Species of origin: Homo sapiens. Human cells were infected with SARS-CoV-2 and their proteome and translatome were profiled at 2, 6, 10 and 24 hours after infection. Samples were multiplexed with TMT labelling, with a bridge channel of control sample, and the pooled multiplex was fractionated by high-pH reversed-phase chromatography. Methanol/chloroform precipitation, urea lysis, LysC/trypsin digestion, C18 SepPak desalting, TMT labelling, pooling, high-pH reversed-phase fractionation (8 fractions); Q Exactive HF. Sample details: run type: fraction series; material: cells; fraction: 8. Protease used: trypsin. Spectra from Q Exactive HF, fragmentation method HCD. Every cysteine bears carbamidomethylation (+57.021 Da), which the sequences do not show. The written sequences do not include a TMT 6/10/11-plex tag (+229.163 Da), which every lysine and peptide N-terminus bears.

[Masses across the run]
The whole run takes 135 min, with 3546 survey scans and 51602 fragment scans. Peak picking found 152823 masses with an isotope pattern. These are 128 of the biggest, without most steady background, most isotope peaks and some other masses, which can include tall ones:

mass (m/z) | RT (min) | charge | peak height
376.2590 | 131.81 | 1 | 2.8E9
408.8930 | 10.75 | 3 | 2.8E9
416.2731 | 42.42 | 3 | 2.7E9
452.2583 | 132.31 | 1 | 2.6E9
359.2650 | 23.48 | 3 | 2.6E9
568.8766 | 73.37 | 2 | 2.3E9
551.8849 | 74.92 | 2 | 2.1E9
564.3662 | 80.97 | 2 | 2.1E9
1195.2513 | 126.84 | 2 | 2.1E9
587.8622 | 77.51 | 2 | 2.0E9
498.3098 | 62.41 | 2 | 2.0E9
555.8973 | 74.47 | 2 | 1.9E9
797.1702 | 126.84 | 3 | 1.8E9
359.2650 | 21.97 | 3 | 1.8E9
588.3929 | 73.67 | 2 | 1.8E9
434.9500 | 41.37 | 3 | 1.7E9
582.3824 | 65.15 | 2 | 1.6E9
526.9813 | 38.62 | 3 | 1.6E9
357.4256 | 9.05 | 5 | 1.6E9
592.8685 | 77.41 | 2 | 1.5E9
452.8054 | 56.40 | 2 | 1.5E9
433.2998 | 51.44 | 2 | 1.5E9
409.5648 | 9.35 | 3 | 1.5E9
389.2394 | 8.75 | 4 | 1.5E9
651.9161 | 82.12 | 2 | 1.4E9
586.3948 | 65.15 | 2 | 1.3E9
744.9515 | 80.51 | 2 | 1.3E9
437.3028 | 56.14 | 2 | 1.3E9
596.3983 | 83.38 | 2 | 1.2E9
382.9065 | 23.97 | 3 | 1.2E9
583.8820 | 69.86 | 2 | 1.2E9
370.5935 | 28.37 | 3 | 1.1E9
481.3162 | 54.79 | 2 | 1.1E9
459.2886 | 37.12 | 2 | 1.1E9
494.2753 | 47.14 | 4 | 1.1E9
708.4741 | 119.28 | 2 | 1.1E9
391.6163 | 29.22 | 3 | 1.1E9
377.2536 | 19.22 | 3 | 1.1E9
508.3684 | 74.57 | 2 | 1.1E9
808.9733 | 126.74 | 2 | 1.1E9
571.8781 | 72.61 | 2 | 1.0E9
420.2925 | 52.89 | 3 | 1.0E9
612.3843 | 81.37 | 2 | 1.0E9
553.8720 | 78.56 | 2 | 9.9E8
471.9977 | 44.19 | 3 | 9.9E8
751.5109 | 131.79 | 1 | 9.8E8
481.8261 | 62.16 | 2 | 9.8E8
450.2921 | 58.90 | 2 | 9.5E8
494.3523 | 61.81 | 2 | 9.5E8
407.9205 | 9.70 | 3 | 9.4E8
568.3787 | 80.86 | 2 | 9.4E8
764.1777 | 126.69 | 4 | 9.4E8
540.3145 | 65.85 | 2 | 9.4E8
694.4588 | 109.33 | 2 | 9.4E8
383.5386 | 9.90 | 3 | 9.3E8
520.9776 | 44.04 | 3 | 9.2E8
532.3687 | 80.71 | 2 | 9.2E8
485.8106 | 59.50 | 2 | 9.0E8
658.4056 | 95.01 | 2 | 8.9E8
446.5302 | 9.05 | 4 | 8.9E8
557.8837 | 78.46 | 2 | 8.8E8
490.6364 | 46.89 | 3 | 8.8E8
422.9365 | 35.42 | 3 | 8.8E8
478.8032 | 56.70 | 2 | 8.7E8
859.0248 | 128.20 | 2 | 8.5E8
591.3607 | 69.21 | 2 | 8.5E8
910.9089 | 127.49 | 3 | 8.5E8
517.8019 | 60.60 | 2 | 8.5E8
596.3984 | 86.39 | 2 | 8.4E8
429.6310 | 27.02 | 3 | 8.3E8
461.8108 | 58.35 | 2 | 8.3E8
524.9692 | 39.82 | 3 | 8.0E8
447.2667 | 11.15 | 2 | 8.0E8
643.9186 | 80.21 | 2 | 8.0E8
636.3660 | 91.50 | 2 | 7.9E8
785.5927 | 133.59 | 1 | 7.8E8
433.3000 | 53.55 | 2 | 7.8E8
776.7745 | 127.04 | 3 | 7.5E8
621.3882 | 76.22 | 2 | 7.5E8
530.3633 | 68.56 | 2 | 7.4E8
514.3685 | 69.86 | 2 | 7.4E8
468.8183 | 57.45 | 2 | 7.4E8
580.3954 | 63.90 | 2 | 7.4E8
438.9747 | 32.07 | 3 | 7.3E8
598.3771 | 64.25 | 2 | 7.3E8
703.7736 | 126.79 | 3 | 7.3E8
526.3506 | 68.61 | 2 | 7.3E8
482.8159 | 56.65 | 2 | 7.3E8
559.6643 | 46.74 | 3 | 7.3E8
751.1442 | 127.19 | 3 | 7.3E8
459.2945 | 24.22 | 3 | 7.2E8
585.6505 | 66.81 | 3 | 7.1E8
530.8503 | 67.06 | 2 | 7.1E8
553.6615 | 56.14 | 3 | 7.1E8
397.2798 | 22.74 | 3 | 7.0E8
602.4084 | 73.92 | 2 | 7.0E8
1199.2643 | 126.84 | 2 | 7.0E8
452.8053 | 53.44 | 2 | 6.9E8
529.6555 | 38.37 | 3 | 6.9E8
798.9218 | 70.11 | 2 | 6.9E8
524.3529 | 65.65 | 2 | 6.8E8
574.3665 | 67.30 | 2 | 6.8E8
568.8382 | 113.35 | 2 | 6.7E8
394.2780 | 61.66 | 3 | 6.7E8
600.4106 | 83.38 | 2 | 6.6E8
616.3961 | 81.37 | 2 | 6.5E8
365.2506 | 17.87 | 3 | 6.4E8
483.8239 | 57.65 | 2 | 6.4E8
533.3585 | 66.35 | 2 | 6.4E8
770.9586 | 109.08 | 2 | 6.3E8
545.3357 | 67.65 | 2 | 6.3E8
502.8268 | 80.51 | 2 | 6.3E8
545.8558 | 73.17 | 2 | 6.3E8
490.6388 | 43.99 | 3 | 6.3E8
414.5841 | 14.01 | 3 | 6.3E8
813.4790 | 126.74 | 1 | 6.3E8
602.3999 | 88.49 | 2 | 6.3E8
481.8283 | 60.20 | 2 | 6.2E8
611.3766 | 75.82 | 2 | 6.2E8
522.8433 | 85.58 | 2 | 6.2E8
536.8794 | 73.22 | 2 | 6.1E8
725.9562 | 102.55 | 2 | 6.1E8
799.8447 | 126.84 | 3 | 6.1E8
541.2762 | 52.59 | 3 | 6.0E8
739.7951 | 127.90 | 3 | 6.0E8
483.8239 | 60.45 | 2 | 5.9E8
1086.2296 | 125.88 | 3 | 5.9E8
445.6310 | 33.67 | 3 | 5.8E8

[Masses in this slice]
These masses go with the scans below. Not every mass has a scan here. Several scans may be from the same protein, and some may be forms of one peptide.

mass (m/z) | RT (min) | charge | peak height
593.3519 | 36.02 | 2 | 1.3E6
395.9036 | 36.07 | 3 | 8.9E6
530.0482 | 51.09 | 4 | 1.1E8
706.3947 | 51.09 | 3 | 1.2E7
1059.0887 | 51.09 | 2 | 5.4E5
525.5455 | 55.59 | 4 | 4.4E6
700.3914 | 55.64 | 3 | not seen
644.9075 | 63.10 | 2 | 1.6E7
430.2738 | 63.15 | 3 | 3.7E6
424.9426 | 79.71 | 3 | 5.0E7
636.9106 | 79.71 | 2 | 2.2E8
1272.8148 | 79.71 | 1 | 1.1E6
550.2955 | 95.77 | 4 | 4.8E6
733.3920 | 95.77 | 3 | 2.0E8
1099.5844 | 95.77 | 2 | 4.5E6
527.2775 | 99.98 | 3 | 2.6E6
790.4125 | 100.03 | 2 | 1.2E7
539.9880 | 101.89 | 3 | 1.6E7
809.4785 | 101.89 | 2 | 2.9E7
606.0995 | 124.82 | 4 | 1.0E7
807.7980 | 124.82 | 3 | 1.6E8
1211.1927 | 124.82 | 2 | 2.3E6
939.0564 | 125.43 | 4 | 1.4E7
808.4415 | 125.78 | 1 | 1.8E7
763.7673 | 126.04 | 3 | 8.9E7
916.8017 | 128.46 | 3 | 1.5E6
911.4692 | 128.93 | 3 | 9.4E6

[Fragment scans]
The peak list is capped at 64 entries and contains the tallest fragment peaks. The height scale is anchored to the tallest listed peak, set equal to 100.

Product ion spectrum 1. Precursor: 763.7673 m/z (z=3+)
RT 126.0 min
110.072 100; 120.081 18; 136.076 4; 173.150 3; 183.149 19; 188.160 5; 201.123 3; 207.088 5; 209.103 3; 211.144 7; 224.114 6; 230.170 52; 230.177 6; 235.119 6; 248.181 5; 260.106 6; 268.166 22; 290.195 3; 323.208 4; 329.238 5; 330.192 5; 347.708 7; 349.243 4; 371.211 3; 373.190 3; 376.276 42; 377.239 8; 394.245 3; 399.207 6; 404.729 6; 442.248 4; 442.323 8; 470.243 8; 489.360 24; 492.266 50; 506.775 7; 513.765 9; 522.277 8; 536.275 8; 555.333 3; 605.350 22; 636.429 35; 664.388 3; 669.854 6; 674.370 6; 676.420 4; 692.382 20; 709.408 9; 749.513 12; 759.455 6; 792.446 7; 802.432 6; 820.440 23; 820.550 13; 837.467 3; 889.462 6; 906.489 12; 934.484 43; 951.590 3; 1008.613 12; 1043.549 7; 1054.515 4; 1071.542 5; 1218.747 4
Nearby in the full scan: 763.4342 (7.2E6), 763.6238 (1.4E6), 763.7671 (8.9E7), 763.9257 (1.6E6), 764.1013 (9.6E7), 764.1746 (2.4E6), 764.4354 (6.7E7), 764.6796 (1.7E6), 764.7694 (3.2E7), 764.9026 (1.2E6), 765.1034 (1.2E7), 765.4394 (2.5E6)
Peaks accounted for: 376.276: y1, 489.360: y2, 636.429: y3, 749.513: y4, 820.550: y5, 951.590: y6, 1008.613: y7, 1218.747: y9, 377.239: b1, 492.266: b2, 605.350: b3, 692.382: b4, 820.440: b5, 934.484: b6, 1071.542: b7, 536.275: b7^2+, 669.854: b10^2+, 674.370: b4-18, 802.432: b5-18, 1054.515: b7-17, 349.243: a1, 664.388: a4, 792.446: a5, 906.489: a6, 1043.549: a7, 183.149: internal-PL-28, 201.123: internal-LS, 211.144: internal-PL, 235.119: internal-HP, 260.106: internal-GMA, 268.166: internal-PLG, 373.190: internal-LGMA, 399.207: internal-PLGM, 470.243: internal-PLGMA, 110.072: immonium H, 120.081: immonium F, 230.170: whole tag
Proposed peptide: FDLSQNHPLGMAIFLK
P(correct): 99%
Alternative assignments: nothing close

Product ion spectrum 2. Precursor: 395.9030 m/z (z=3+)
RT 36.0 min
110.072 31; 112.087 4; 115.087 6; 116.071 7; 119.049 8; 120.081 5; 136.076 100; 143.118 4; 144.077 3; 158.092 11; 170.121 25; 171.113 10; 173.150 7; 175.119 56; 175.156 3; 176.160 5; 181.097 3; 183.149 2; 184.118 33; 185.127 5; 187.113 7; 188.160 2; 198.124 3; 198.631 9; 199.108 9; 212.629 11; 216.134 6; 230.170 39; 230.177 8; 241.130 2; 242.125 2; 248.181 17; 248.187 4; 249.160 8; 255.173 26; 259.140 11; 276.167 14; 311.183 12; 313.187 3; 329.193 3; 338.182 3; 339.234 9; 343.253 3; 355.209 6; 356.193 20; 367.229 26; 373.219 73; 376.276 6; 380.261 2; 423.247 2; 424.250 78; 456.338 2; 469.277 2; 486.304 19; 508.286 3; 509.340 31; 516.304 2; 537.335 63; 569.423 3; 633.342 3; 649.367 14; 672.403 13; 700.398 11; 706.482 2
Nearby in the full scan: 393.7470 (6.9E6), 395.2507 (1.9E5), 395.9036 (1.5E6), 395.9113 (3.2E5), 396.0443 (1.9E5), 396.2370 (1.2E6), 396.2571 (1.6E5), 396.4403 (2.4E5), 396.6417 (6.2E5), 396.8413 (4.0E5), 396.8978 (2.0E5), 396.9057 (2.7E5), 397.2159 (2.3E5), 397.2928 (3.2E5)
Peaks accounted for: 175.119: y1, 276.167: y2, 373.219: y3, 187.113: y3^2+, 486.304: y4, 649.367: y5, 367.229: b1, 184.118: b1^2+, 424.250: b2, 212.629: b2^2+, 537.335: b3, 700.398: b4, 158.092: y1-17, 259.140: y2-17, 355.209: y3-18, 356.193: y3-17, 469.277: y4-17, 339.234: a1, 509.340: a3, 672.403: a4, 143.118: internal-GL-28, 171.113: internal-GL, 181.097: internal-PT-18, 199.108: internal-PT, 110.072: immonium H, 112.087: immonium R-17, 136.076: immonium Y, 230.170: whole tag
Proposed peptide: HGLYLPTR
P(correct): 99%
Alternative assignments: nothing close

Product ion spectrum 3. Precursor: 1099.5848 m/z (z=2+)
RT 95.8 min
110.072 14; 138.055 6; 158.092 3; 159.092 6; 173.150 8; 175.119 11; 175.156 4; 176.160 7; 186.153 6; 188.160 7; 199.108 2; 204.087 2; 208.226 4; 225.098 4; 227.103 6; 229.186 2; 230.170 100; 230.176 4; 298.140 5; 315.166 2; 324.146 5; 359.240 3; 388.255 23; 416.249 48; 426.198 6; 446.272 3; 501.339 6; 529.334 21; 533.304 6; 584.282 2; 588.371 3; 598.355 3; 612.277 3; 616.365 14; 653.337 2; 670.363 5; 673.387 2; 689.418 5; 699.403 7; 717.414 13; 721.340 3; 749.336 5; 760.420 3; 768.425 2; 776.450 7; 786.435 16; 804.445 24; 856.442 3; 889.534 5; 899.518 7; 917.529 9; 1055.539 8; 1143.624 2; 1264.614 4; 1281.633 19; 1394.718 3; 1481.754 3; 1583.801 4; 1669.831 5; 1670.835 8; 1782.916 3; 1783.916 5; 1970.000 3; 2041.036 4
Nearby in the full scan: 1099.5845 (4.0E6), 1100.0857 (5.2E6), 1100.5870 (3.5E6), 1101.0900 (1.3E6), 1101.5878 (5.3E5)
Peaks accounted for: 175.119: y1, 359.240: y3, 446.272: y4, 533.304: y5, 670.363: y6, 856.442: y7, 1055.539: y9, 1281.633: y11, 1394.718: y12, 1481.754: y13, 1669.831: y15, 1782.916: y16, 416.249: b1, 529.334: b2, 616.365: b3, 717.414: b4, 804.445: b5, 917.529: b6, 1143.624: b8, 158.092: y1-17, 653.337: y6-17, 584.282: y10-17^2+, 1264.614: y11-17, 598.355: b3-18, 699.403: b4-18, 786.435: b5-18, 899.518: b6-18, 388.255: a1, 501.339: a2, 588.371: a3, 689.418: a4, 776.450: a5, 889.534: a6, 199.108: internal-PE-28, 225.098: internal-HS, 227.103: internal-PE, 298.140: internal-PEA, 324.146: internal-WH, 426.198: internal-PEAQ, 612.277: internal-PEAQW, 749.336: internal-PEAQWH, 110.072: immonium H, 159.092: immonium W, 230.170: whole tag, 1670.835: y15 iso1, 1783.916: y16 iso1
Proposed peptide: WLSTSIPEAQWHSSLAR
P(correct): 99%
Alternative assignments: nothing close

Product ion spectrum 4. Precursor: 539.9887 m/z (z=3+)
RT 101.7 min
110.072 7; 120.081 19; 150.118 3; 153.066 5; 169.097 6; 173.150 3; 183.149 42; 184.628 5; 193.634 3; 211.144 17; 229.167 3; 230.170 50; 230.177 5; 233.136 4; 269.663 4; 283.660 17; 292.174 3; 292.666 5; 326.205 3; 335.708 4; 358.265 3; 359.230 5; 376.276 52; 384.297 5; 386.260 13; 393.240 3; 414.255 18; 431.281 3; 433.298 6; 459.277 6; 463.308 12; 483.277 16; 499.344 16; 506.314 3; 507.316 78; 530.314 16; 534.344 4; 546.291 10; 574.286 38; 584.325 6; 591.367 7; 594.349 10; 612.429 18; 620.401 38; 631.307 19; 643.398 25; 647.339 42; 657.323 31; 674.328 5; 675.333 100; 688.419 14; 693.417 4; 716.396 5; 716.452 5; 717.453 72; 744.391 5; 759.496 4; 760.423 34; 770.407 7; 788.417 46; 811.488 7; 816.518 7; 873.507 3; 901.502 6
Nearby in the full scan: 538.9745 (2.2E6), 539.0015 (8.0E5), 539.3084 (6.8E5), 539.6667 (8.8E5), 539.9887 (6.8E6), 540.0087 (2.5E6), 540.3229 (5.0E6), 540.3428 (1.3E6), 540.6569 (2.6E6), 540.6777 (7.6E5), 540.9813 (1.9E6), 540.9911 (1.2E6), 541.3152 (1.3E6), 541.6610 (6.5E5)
Peaks accounted for: 376.276: y1, 507.316: y2, 620.401: y3, 717.453: y4, 359.230: y4^2+, 414.255: b2, 574.286: b3, 675.333: b4, 788.417: b5, 901.502: b6, 358.265: y1-18, 657.323: b4-18, 770.407: b5-18, 386.260: a2, 546.291: a3, 647.339: a4, 760.423: a5, 873.507: a6, 183.149: internal-IP-28, 211.144: internal-IP, 230.170: whole tag
Proposed peptide: PSCTIIPLMK
P(correct): 99%
Alternative assignments: nothing close

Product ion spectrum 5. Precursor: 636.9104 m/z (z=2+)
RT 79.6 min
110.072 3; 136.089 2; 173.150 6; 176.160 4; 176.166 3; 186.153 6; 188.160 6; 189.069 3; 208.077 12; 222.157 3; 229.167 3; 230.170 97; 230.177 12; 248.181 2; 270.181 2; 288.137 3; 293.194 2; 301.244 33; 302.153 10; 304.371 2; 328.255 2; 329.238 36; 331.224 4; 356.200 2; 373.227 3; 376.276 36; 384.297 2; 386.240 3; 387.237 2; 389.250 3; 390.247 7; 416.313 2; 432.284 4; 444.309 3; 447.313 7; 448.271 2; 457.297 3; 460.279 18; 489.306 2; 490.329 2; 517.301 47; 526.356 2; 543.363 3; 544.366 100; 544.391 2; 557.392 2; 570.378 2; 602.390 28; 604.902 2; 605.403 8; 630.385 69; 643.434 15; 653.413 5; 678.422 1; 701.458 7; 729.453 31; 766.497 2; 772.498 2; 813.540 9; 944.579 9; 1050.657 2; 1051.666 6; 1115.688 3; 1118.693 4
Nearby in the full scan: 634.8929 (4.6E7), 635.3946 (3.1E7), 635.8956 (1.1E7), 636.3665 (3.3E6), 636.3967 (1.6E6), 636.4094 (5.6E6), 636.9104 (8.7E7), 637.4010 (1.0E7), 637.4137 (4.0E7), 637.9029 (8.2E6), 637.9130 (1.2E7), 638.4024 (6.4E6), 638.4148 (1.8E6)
Peaks accounted for: 376.276: y1, 447.313: y2, 544.366: y3, 643.434: y4, 813.540: y6, 944.579: y7, 329.238: b1, 460.279: b2, 517.301: b3, 630.385: b4, 729.453: b5, 526.356: y3-18, 301.244: a1, 432.284: a2, 489.306: a3, 602.390: a4, 701.458: a5, 189.069: internal-MG, 270.181: internal-GLV, 302.153: internal-MGL, 230.170: whole tag
Proposed peptide: VMGLVPAK
P(correct): 99%
Alternative assignments: nothing close

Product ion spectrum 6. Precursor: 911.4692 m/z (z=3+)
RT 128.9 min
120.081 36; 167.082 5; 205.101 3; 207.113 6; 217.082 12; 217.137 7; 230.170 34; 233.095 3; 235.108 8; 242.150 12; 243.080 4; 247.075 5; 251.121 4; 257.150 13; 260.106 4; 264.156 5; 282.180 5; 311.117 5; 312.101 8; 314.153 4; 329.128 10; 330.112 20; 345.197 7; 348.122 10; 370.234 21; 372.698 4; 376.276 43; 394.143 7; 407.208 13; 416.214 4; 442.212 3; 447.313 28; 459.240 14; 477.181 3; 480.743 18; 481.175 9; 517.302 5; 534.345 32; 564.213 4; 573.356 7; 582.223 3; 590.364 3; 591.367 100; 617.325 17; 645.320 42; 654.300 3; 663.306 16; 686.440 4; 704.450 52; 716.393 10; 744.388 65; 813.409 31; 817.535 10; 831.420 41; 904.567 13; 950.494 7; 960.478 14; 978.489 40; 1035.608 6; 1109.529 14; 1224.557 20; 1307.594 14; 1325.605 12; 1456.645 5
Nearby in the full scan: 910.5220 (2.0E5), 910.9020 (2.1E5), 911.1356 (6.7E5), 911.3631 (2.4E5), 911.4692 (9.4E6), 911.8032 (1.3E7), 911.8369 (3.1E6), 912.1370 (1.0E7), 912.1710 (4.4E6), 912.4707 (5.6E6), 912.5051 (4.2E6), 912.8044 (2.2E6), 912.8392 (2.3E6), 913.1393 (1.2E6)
Peaks accounted for: 376.276: y1, 447.313: y2, 534.345: y3, 591.367: y4, 704.450: y5, 817.535: y6, 904.567: y7, 1035.608: y8, 345.197: b1, 459.240: b2, 645.320: b3, 744.388: b4, 831.420: b5, 978.489: b6, 1109.529: b7, 1224.557: b8, 1325.605: b9, 1456.645: b10, 573.356: y4-18, 686.440: y5-18, 442.212: b2-17, 813.409: b5-18, 960.478: b6-18, 1307.594: b9-18, 617.325: a3, 716.393: a4, 950.494: a6, 205.101: internal-TM-28, 207.113: internal-SF-28, 217.082: internal-DT, 233.095: internal-TM, 235.108: internal-SF, 242.150: internal-LQ, 247.075: internal-MD, 260.106: internal-QM, 330.112: internal-MDT-18, 348.122: internal-MDT, 394.143: internal-FMD, 481.175: internal-SFMD, 120.081: immonium F, 230.170: whole tag
Proposed peptide: DNWVSFMDTMLQMSILGSAK
P(correct): 99%
Alternative assignments: nothing close

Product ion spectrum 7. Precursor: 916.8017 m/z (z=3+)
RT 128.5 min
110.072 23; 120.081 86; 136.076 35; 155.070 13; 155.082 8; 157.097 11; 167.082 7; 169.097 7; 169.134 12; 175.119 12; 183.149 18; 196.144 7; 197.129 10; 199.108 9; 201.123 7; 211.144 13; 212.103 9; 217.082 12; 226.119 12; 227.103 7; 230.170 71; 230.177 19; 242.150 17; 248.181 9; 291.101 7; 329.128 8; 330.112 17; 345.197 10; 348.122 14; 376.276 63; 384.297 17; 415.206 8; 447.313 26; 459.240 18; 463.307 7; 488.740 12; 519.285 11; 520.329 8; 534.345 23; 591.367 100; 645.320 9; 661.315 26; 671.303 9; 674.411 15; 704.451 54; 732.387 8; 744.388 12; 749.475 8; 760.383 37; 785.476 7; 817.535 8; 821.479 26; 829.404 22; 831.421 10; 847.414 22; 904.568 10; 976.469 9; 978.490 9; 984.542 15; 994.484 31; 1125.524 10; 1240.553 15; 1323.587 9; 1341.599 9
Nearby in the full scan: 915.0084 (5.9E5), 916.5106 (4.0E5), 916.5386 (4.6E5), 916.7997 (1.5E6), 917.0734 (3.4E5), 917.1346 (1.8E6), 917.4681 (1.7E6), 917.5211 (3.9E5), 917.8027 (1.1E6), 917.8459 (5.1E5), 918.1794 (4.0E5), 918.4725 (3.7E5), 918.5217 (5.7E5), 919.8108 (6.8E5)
Compared with scan 6, this peptide measures about 16.00 Da heavier. Recurring here: scan 6's b2, y1, y2, y3, y4, y5, y6 and y7. Moved by the same mass: scan 6's b3 to 661.315, b4 to 760.383, b5 to 847.414, b6 to 994.484, b7 to 1125.524.
Peaks accounted for: 376.276: y1, 447.313: y2, 534.345: y3, 591.367: y4, 704.451: y5, 817.535: y6, 904.568: y7, 345.197: b1, 459.240: b2, 661.315: b3, 760.383: b4, 847.414: b5, 994.484: b6, 1125.524: b7, 1240.553: b8, 1341.599: b9, 829.404: b5-18, 976.469: b6-18, 1323.587: b9-18, 732.387: a4, 201.123: internal-SI, 217.082: internal-DT, 242.150: internal-LQ, 330.112: internal-MDT-18, 348.122: internal-MDT, 120.081: immonium F, 230.170: whole tag
Proposed peptide: DNW(ox)VSFMDTMLQMSILGSAK
P(correct): 90%
Alternative assignments: DNWVSFM(ox)DTMLQMSILGSAK (confidence 5%)

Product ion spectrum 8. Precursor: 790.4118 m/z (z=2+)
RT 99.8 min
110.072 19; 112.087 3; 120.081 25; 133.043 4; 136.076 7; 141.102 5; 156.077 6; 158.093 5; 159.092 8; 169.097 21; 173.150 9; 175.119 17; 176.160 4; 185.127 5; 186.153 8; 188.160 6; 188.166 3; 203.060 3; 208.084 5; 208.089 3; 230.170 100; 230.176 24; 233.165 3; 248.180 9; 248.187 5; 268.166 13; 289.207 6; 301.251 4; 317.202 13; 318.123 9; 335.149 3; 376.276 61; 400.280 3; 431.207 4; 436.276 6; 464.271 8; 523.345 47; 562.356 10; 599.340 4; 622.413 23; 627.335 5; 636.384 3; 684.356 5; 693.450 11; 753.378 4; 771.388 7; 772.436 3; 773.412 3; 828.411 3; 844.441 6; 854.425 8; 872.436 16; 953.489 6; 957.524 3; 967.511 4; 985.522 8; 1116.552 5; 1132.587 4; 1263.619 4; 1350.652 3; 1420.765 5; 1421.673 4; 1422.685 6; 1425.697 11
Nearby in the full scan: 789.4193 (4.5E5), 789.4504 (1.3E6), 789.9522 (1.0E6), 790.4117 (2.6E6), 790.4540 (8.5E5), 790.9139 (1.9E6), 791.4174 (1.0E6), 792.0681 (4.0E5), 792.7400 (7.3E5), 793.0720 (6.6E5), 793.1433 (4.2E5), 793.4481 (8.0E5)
Peaks accounted for: 175.119: y1, 335.149: y2, 953.489: y8, 1116.552: y9, 1263.619: y10, 317.202: b1, 464.271: b2, 627.335: b3, 684.356: b4, 771.388: b5, 872.436: b6, 985.522: b7, 1132.587: b8, 158.093: y1-17, 318.123: y2-17, 431.207: y3-17, 753.378: b5-18, 854.425: b6-18, 967.511: b7-18, 289.207: a1, 436.276: a2, 599.340: a3, 844.441: a6, 957.524: a7, 112.087: immonium R-17, 120.081: immonium F, 133.043: immonium C(cam), 136.076: immonium Y, 230.170: whole tag
Proposed peptide: SFYGSTLFLCR
P(correct): 99%
Alternative assignments: nothing close

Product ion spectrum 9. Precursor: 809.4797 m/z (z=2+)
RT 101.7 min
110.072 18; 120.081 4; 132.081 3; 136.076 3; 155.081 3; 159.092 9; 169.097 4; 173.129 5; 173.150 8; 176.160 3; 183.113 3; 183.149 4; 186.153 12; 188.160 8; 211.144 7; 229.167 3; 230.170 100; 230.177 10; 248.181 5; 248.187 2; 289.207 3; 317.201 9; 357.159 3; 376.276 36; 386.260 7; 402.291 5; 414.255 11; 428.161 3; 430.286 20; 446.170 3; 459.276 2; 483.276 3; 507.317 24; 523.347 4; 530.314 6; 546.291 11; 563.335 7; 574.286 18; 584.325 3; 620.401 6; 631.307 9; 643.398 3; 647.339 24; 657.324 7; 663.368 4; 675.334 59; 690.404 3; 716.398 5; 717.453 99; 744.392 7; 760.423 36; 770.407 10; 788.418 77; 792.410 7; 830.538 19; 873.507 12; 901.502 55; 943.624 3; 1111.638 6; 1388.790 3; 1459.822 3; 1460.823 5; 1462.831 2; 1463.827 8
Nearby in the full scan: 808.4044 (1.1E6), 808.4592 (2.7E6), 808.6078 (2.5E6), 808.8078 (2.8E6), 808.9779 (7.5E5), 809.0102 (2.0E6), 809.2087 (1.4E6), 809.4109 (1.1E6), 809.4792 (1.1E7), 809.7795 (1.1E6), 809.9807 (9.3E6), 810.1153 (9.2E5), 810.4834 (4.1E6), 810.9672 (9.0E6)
Same neutral mass as scan 4, in a different charge state and at about the same time. Recurring here: that scan's b3, b4, b5, b6, y1, y2, y3 and y4.
Peaks accounted for: 376.276: y1, 507.317: y2, 620.401: y3, 717.453: y4, 830.538: y5, 943.624: y6, 414.255: b2, 574.286: b3, 675.334: b4, 788.418: b5, 901.502: b6, 1111.638: b8, 657.324: b4-18, 770.407: b5-18, 386.260: a2, 546.291: a3, 647.339: a4, 760.423: a5, 873.507: a6, 183.149: internal-IP-28, 211.144: internal-IP, 230.170: whole tag
Proposed peptide: PSCTIIPLMK
P(correct): 99%
Alternative assignments: nothing close

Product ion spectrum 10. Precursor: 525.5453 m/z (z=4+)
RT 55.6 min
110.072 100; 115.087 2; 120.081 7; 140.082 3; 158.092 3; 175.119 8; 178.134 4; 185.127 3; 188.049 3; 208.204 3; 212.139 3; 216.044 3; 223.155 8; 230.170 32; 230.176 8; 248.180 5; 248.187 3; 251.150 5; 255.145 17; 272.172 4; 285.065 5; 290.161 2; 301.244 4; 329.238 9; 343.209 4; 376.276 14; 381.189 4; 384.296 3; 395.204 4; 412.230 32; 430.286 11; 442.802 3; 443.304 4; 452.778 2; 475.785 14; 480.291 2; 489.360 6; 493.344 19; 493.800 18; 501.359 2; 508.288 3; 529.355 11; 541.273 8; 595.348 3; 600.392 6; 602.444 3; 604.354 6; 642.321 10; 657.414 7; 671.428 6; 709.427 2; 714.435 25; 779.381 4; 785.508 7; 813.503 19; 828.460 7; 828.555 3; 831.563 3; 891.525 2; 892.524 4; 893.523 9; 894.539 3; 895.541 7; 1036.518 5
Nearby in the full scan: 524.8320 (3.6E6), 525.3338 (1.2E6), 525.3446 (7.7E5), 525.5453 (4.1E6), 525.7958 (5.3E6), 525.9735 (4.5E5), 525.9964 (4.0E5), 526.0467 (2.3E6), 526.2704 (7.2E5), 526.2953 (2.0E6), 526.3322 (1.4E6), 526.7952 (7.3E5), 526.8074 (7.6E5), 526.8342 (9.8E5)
Peaks accounted for: 175.119: y1, 272.172: y2, 343.209: y3, 412.230: y4, 541.273: y5, 642.321: y6, 779.381: y7, 1036.518: y10, 329.238: b1, 430.286: b2, 529.355: b3, 600.392: b4, 657.414: b5, 714.435: b6, 813.503: b7, 475.785: b8^2+, 604.354: b11^2+, 158.092: y1-17, 255.145: y2-17, 395.204: y4-17, 381.189: y7-18^2+, 595.348: b11-18^2+, 301.244: a1, 501.359: a3, 785.508: a7, 223.155: internal-HI-28, 251.150: internal-HI, 110.072: immonium H, 230.170: whole tag
Proposed peptide: VTVAGGVHISGLHTES(-h2o)APR
P(correct): 90%
Alternative assignments: nothing close

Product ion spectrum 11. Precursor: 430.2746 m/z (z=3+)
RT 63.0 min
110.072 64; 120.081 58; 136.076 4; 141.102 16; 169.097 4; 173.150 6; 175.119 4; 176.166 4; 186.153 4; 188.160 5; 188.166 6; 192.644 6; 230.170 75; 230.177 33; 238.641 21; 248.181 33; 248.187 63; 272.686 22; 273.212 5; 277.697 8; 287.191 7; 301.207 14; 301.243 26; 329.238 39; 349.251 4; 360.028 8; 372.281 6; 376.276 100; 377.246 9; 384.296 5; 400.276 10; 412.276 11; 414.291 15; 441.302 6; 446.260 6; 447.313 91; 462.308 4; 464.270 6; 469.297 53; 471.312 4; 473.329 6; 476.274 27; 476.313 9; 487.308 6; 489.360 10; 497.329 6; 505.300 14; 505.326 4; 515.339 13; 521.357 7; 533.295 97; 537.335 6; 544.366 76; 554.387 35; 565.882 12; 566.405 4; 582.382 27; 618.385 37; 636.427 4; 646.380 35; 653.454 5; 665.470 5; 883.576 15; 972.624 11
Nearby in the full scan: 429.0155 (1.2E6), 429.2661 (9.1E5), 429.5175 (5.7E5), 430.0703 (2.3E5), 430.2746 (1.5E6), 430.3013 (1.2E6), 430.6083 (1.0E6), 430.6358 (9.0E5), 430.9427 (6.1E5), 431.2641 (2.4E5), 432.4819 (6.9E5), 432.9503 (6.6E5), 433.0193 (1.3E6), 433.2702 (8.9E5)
Compared with scan 5, this peptide measures about 16.00 Da heavier. Recurring here: scan 5's b1, y1, y2 and y3. Moved by the same mass: scan 5's b2 to 476.274, b3 to 533.295, b4 to 646.380.
Peaks accounted for: 376.276: y1, 447.313: y2, 544.366: y3, 272.686: y3^2+, 329.238: b1, 476.274: b2, 533.295: b3, 646.380: b4, 412.276: b2-64, 469.297: b3-64, 582.382: b4-64, 301.243: a1, 505.300: a3, 618.385: a4, 230.170: whole tag
Proposed peptide: VM(ox)GLVPAK
P(correct): 99%
Alternative assignments: nothing close

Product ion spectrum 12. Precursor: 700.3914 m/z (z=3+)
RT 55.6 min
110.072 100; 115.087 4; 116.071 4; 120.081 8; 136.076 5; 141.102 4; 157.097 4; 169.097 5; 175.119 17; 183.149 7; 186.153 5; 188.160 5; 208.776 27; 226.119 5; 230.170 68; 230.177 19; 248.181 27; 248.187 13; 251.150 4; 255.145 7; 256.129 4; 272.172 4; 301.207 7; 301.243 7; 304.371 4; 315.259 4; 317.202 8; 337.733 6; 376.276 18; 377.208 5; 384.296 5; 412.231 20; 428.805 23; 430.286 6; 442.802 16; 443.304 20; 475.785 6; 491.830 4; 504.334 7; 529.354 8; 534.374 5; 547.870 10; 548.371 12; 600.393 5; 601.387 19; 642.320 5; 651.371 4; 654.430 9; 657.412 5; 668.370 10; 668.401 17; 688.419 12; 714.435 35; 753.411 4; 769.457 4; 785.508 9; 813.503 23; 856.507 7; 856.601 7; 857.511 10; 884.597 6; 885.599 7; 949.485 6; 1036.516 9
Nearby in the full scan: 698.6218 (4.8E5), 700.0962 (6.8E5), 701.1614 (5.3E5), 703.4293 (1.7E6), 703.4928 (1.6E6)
Same neutral mass as scan 10, in a different charge state and at about the same time. Shared peaks include that scan's b6, b7, b8^2+, y1, y2, y4, y6 and y10.
Peaks accounted for: 175.119: y1, 272.172: y2, 412.231: y4, 642.320: y6, 949.485: y9, 1036.516: y10, 430.286: b2, 529.354: b3, 600.393: b4, 657.412: b5, 714.435: b6, 813.503: b7, 475.785: b8^2+, 255.145: y2-17, 301.243: a1, 785.508: a7, 110.072: immonium H, 230.170: whole tag
Proposed peptide: VTVAGGVHISGLHTES(-h2o)APR
P(correct): 85%
Alternative assignments: nothing close

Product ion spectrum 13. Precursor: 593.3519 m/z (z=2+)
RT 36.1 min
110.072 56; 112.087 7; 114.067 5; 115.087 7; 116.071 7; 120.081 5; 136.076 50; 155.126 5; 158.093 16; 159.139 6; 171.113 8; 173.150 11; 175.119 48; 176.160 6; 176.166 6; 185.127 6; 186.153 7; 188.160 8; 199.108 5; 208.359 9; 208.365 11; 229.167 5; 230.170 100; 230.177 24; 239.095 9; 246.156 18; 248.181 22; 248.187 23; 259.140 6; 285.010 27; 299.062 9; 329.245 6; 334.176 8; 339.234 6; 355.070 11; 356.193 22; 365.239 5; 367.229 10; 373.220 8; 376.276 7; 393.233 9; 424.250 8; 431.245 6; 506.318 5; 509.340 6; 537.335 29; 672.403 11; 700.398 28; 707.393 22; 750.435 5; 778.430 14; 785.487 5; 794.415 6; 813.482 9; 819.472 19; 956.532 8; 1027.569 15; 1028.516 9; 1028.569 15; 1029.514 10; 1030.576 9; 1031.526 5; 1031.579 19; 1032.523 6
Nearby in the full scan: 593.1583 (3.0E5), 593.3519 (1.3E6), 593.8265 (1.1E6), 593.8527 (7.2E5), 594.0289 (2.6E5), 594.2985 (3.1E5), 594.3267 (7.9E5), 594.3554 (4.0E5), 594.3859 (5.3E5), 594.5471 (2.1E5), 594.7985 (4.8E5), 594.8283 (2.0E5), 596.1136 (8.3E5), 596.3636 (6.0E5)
The same neutral mass as scan 2, in a different charge state and at about the same time. Shared peaks include that scan's b1, b2, b3, b4, y1 and y3.
Peaks accounted for: 175.119: y1, 373.220: y3, 819.472: y7, 367.229: b1, 424.250: b2, 537.335: b3, 700.398: b4, 813.482: b5, 158.093: y1-17, 259.140: y2-17, 356.193: y3-17, 339.234: a1, 509.340: a3, 672.403: a4, 785.487: a5, 334.176: internal-GLY, 110.072: immonium H, 112.087: immonium R-17, 136.076: immonium Y, 230.170: whole tag
Proposed peptide: HGLYLPTR
P(correct): 98%
Alternative assignments: nothing close

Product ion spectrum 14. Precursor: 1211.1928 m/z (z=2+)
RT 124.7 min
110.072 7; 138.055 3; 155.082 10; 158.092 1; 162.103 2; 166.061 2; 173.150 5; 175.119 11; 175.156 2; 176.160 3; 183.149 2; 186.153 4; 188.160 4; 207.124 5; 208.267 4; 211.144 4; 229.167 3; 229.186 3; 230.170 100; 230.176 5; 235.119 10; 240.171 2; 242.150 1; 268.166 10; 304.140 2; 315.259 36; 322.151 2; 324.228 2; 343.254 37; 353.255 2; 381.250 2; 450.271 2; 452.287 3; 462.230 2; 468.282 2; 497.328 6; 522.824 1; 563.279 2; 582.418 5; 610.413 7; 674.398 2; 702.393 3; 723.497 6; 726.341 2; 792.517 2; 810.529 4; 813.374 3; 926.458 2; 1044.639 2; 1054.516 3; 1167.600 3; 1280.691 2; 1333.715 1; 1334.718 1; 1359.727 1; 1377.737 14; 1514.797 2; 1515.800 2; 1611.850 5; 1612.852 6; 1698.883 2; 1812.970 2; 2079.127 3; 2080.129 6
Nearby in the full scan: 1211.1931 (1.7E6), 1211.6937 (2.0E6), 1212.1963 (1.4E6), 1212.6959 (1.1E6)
Peaks accounted for: 175.119: y1, 462.230: y4, 563.279: y5, 726.341: y6, 813.374: y7, 926.458: y8, 1054.516: y9, 1167.600: y10, 1280.691: y11, 1377.737: y12, 1514.797: y13, 1611.850: y14, 1698.883: y15, 2079.127: y19, 343.254: b1, 497.328: b3, 610.413: b4, 723.497: b5, 810.529: b6, 1044.639: b8, 158.092: y1-17, 1359.727: y12-18, 792.517: b6-18, 315.259: a1, 582.418: a4, 155.082: internal-PG, 183.149: internal-PL-28, 207.124: internal-PH-28, 211.144: internal-PL, 235.119: internal-PH, 242.150: internal-LQ, 268.166: internal-PGL, 304.140: internal-SPH-18, 322.151: internal-SPH, 324.228: internal-PLL, 381.250: internal-PGLL, 452.287: internal-PLLQ, 468.282: internal-PGLLS, 110.072: immonium H, 230.170: whole tag, 1515.800: y13 iso1, 1612.852: y14 iso1, 2080.129: y19 iso1
Proposed peptide: IPGLLSPHPLLQLSYTATDR
P(correct): 99%
Alternative assignments: nothing close

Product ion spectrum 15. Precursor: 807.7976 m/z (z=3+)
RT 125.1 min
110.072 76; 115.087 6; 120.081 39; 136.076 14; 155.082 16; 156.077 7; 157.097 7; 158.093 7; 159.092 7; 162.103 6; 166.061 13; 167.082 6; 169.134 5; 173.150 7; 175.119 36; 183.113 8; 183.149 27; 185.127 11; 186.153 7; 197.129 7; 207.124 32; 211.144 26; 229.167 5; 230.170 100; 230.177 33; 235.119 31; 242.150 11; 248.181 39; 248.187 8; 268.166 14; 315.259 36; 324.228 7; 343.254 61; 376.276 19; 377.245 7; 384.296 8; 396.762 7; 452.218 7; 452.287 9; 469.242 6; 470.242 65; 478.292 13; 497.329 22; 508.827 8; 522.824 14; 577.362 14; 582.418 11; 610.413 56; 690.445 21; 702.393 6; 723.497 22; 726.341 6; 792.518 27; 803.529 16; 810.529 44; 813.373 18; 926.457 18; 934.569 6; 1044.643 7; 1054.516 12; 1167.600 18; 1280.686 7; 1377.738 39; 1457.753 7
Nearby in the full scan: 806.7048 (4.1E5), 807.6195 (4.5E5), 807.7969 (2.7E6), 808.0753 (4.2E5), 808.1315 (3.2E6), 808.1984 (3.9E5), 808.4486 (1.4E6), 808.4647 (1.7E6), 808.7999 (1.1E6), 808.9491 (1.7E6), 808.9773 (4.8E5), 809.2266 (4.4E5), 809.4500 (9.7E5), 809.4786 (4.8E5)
The same neutral mass as scan 14, at another charge and at about the same time. The peaks in common include that scan's y1, y6, y7, y8, y9, y10, y11 and y12.
Peaks accounted for: 175.119: y1, 726.341: y6, 813.373: y7, 926.457: y8, 1054.516: y9, 1167.600: y10, 1280.686: y11, 1377.738: y12, 343.254: b1, 497.329: b3, 610.413: b4, 723.497: b5, 810.529: b6, 1044.643: b8, 522.824: b8^2+, 158.093: y1-17, 792.518: b6-18, 315.259: a1, 582.418: a4, 155.082: internal-PG, 183.149: internal-PL-28, 207.124: internal-PH-28, 211.144: internal-PL, 235.119: internal-PH, 242.150: internal-LQ, 268.166: internal-PGL, 324.228: internal-PLL, 452.287: internal-PLLQ, 110.072: immonium H, 136.076: immonium Y, 230.170: whole tag
Proposed peptide: IPGLLSPHPLLQLSYTATDR
P(correct): 99%
Alternative assignments: nothing close

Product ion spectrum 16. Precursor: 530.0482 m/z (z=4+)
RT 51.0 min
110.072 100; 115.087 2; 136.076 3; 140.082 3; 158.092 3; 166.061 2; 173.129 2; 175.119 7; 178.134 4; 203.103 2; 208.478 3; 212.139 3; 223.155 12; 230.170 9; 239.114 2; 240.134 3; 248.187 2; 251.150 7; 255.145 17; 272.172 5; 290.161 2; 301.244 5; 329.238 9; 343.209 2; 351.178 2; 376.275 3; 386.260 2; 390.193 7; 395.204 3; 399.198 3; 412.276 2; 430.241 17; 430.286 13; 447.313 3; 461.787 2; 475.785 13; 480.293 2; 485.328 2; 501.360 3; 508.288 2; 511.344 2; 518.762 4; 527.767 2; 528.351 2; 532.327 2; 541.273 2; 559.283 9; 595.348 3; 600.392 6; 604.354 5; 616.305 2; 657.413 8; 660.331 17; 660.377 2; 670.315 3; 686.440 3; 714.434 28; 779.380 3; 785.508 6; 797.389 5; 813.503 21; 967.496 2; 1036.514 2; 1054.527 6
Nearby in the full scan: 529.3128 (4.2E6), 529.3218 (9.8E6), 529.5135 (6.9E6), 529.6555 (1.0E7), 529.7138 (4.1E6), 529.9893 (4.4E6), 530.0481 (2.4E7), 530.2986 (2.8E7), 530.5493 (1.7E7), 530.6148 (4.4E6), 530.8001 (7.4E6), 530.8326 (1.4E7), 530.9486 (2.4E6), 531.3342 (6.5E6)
Relative to scan 12, this peptide measures about 18.01 Da heavier. Shared peaks include scan 12's b2, b4, b5, b6, b7, b8^2+, y1 and y2. Shifted by that mass: that scan's y4 to 430.241, y6 to 660.331, y9 to 967.496, y10 to 1054.527.
Peaks accounted for: 175.119: y1, 272.172: y2, 343.209: y3, 430.241: y4, 559.283: y5, 660.331: y6, 797.389: y7, 399.198: y7^2+, 967.496: y9, 1054.527: y10, 527.767: y10^2+, 329.238: b1, 430.286: b2, 600.392: b4, 657.413: b5, 714.434: b6, 813.503: b7, 475.785: b8^2+, 532.327: b9^2+, 604.354: b11^2+, 158.092: y1-17, 255.145: y2-17, 541.273: y5-18, 779.380: y7-18, 390.193: y7-18^2+, 1036.514: y10-18, 518.762: y10-18^2+, 412.276: b2-18, 511.344: b3-18, 595.348: b11-18^2+, 301.244: a1, 501.360: a3, 686.440: a6, 785.508: a7, 223.155: internal-HI-28, 239.114: internal-HT, 251.150: internal-HI, 351.178: internal-GGVH, 395.204: internal-HISG, 110.072: immonium H, 230.170: whole tag
Proposed peptide: VTVAGGVHISGLHTESAPR
P(correct): 99%
Alternative assignments: nothing close

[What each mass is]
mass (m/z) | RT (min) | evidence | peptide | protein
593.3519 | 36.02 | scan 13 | HGLYLPTR | FASN
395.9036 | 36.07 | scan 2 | HGLYLPTR | FASN
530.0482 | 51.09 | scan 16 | VTVAGGVHISGLHTESAPR | FASN
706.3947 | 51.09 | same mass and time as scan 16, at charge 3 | VTVAGGVHISGLHTESAPR | FASN
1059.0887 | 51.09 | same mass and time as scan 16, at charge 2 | VTVAGGVHISGLHTESAPR | FASN
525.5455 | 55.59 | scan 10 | VTVAGGVHISGLHTES(-h2o)APR | FASN
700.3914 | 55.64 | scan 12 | VTVAGGVHISGLHTES(-h2o)APR | FASN
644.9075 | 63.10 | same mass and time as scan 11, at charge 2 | VM(ox)GLVPAK | FASN
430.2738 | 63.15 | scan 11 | VM(ox)GLVPAK | FASN
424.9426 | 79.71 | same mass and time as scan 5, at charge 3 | VMGLVPAK | FASN
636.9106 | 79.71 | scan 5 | VMGLVPAK | FASN
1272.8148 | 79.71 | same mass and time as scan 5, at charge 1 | VMGLVPAK | FASN
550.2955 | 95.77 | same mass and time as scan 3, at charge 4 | WLSTSIPEAQWHSSLAR | FASN
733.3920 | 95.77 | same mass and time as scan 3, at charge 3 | WLSTSIPEAQWHSSLAR | FASN
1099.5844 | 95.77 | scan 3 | WLSTSIPEAQWHSSLAR | FASN
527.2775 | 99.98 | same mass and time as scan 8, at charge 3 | SFYGSTLFLCR | FASN
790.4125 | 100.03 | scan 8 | SFYGSTLFLCR | FASN
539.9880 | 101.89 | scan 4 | PSCTIIPLMK | FASN
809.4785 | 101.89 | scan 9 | PSCTIIPLMK | FASN
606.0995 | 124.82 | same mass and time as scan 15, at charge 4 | IPGLLSPHPLLQLSYTATDR | FASN
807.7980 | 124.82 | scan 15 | IPGLLSPHPLLQLSYTATDR | FASN
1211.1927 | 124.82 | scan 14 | IPGLLSPHPLLQLSYTATDR | FASN
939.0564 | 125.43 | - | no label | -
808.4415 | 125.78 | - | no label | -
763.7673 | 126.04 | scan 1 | FDLSQNHPLGMAIFLK | FASN
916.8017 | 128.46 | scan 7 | DNW(ox)VSFMDTMLQMSILGSAK (site uncertain) | FASN
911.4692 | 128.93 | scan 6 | DNWVSFMDTMLQMSILGSAK | FASN

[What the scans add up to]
- Scans 1, 2, 3, 4, 5, 6, 7, 8, 9, 10, 11, 12, 13, 14, 15 and 16: 9 peptides of Fatty acid synthase (FASN, P49327). These scans cover residues 712-728, 777-786, 1024-1051, 1086-1104, 1256-1275, 1394-1404, 1613-1620 and 1772-1787 of its 2511 residues.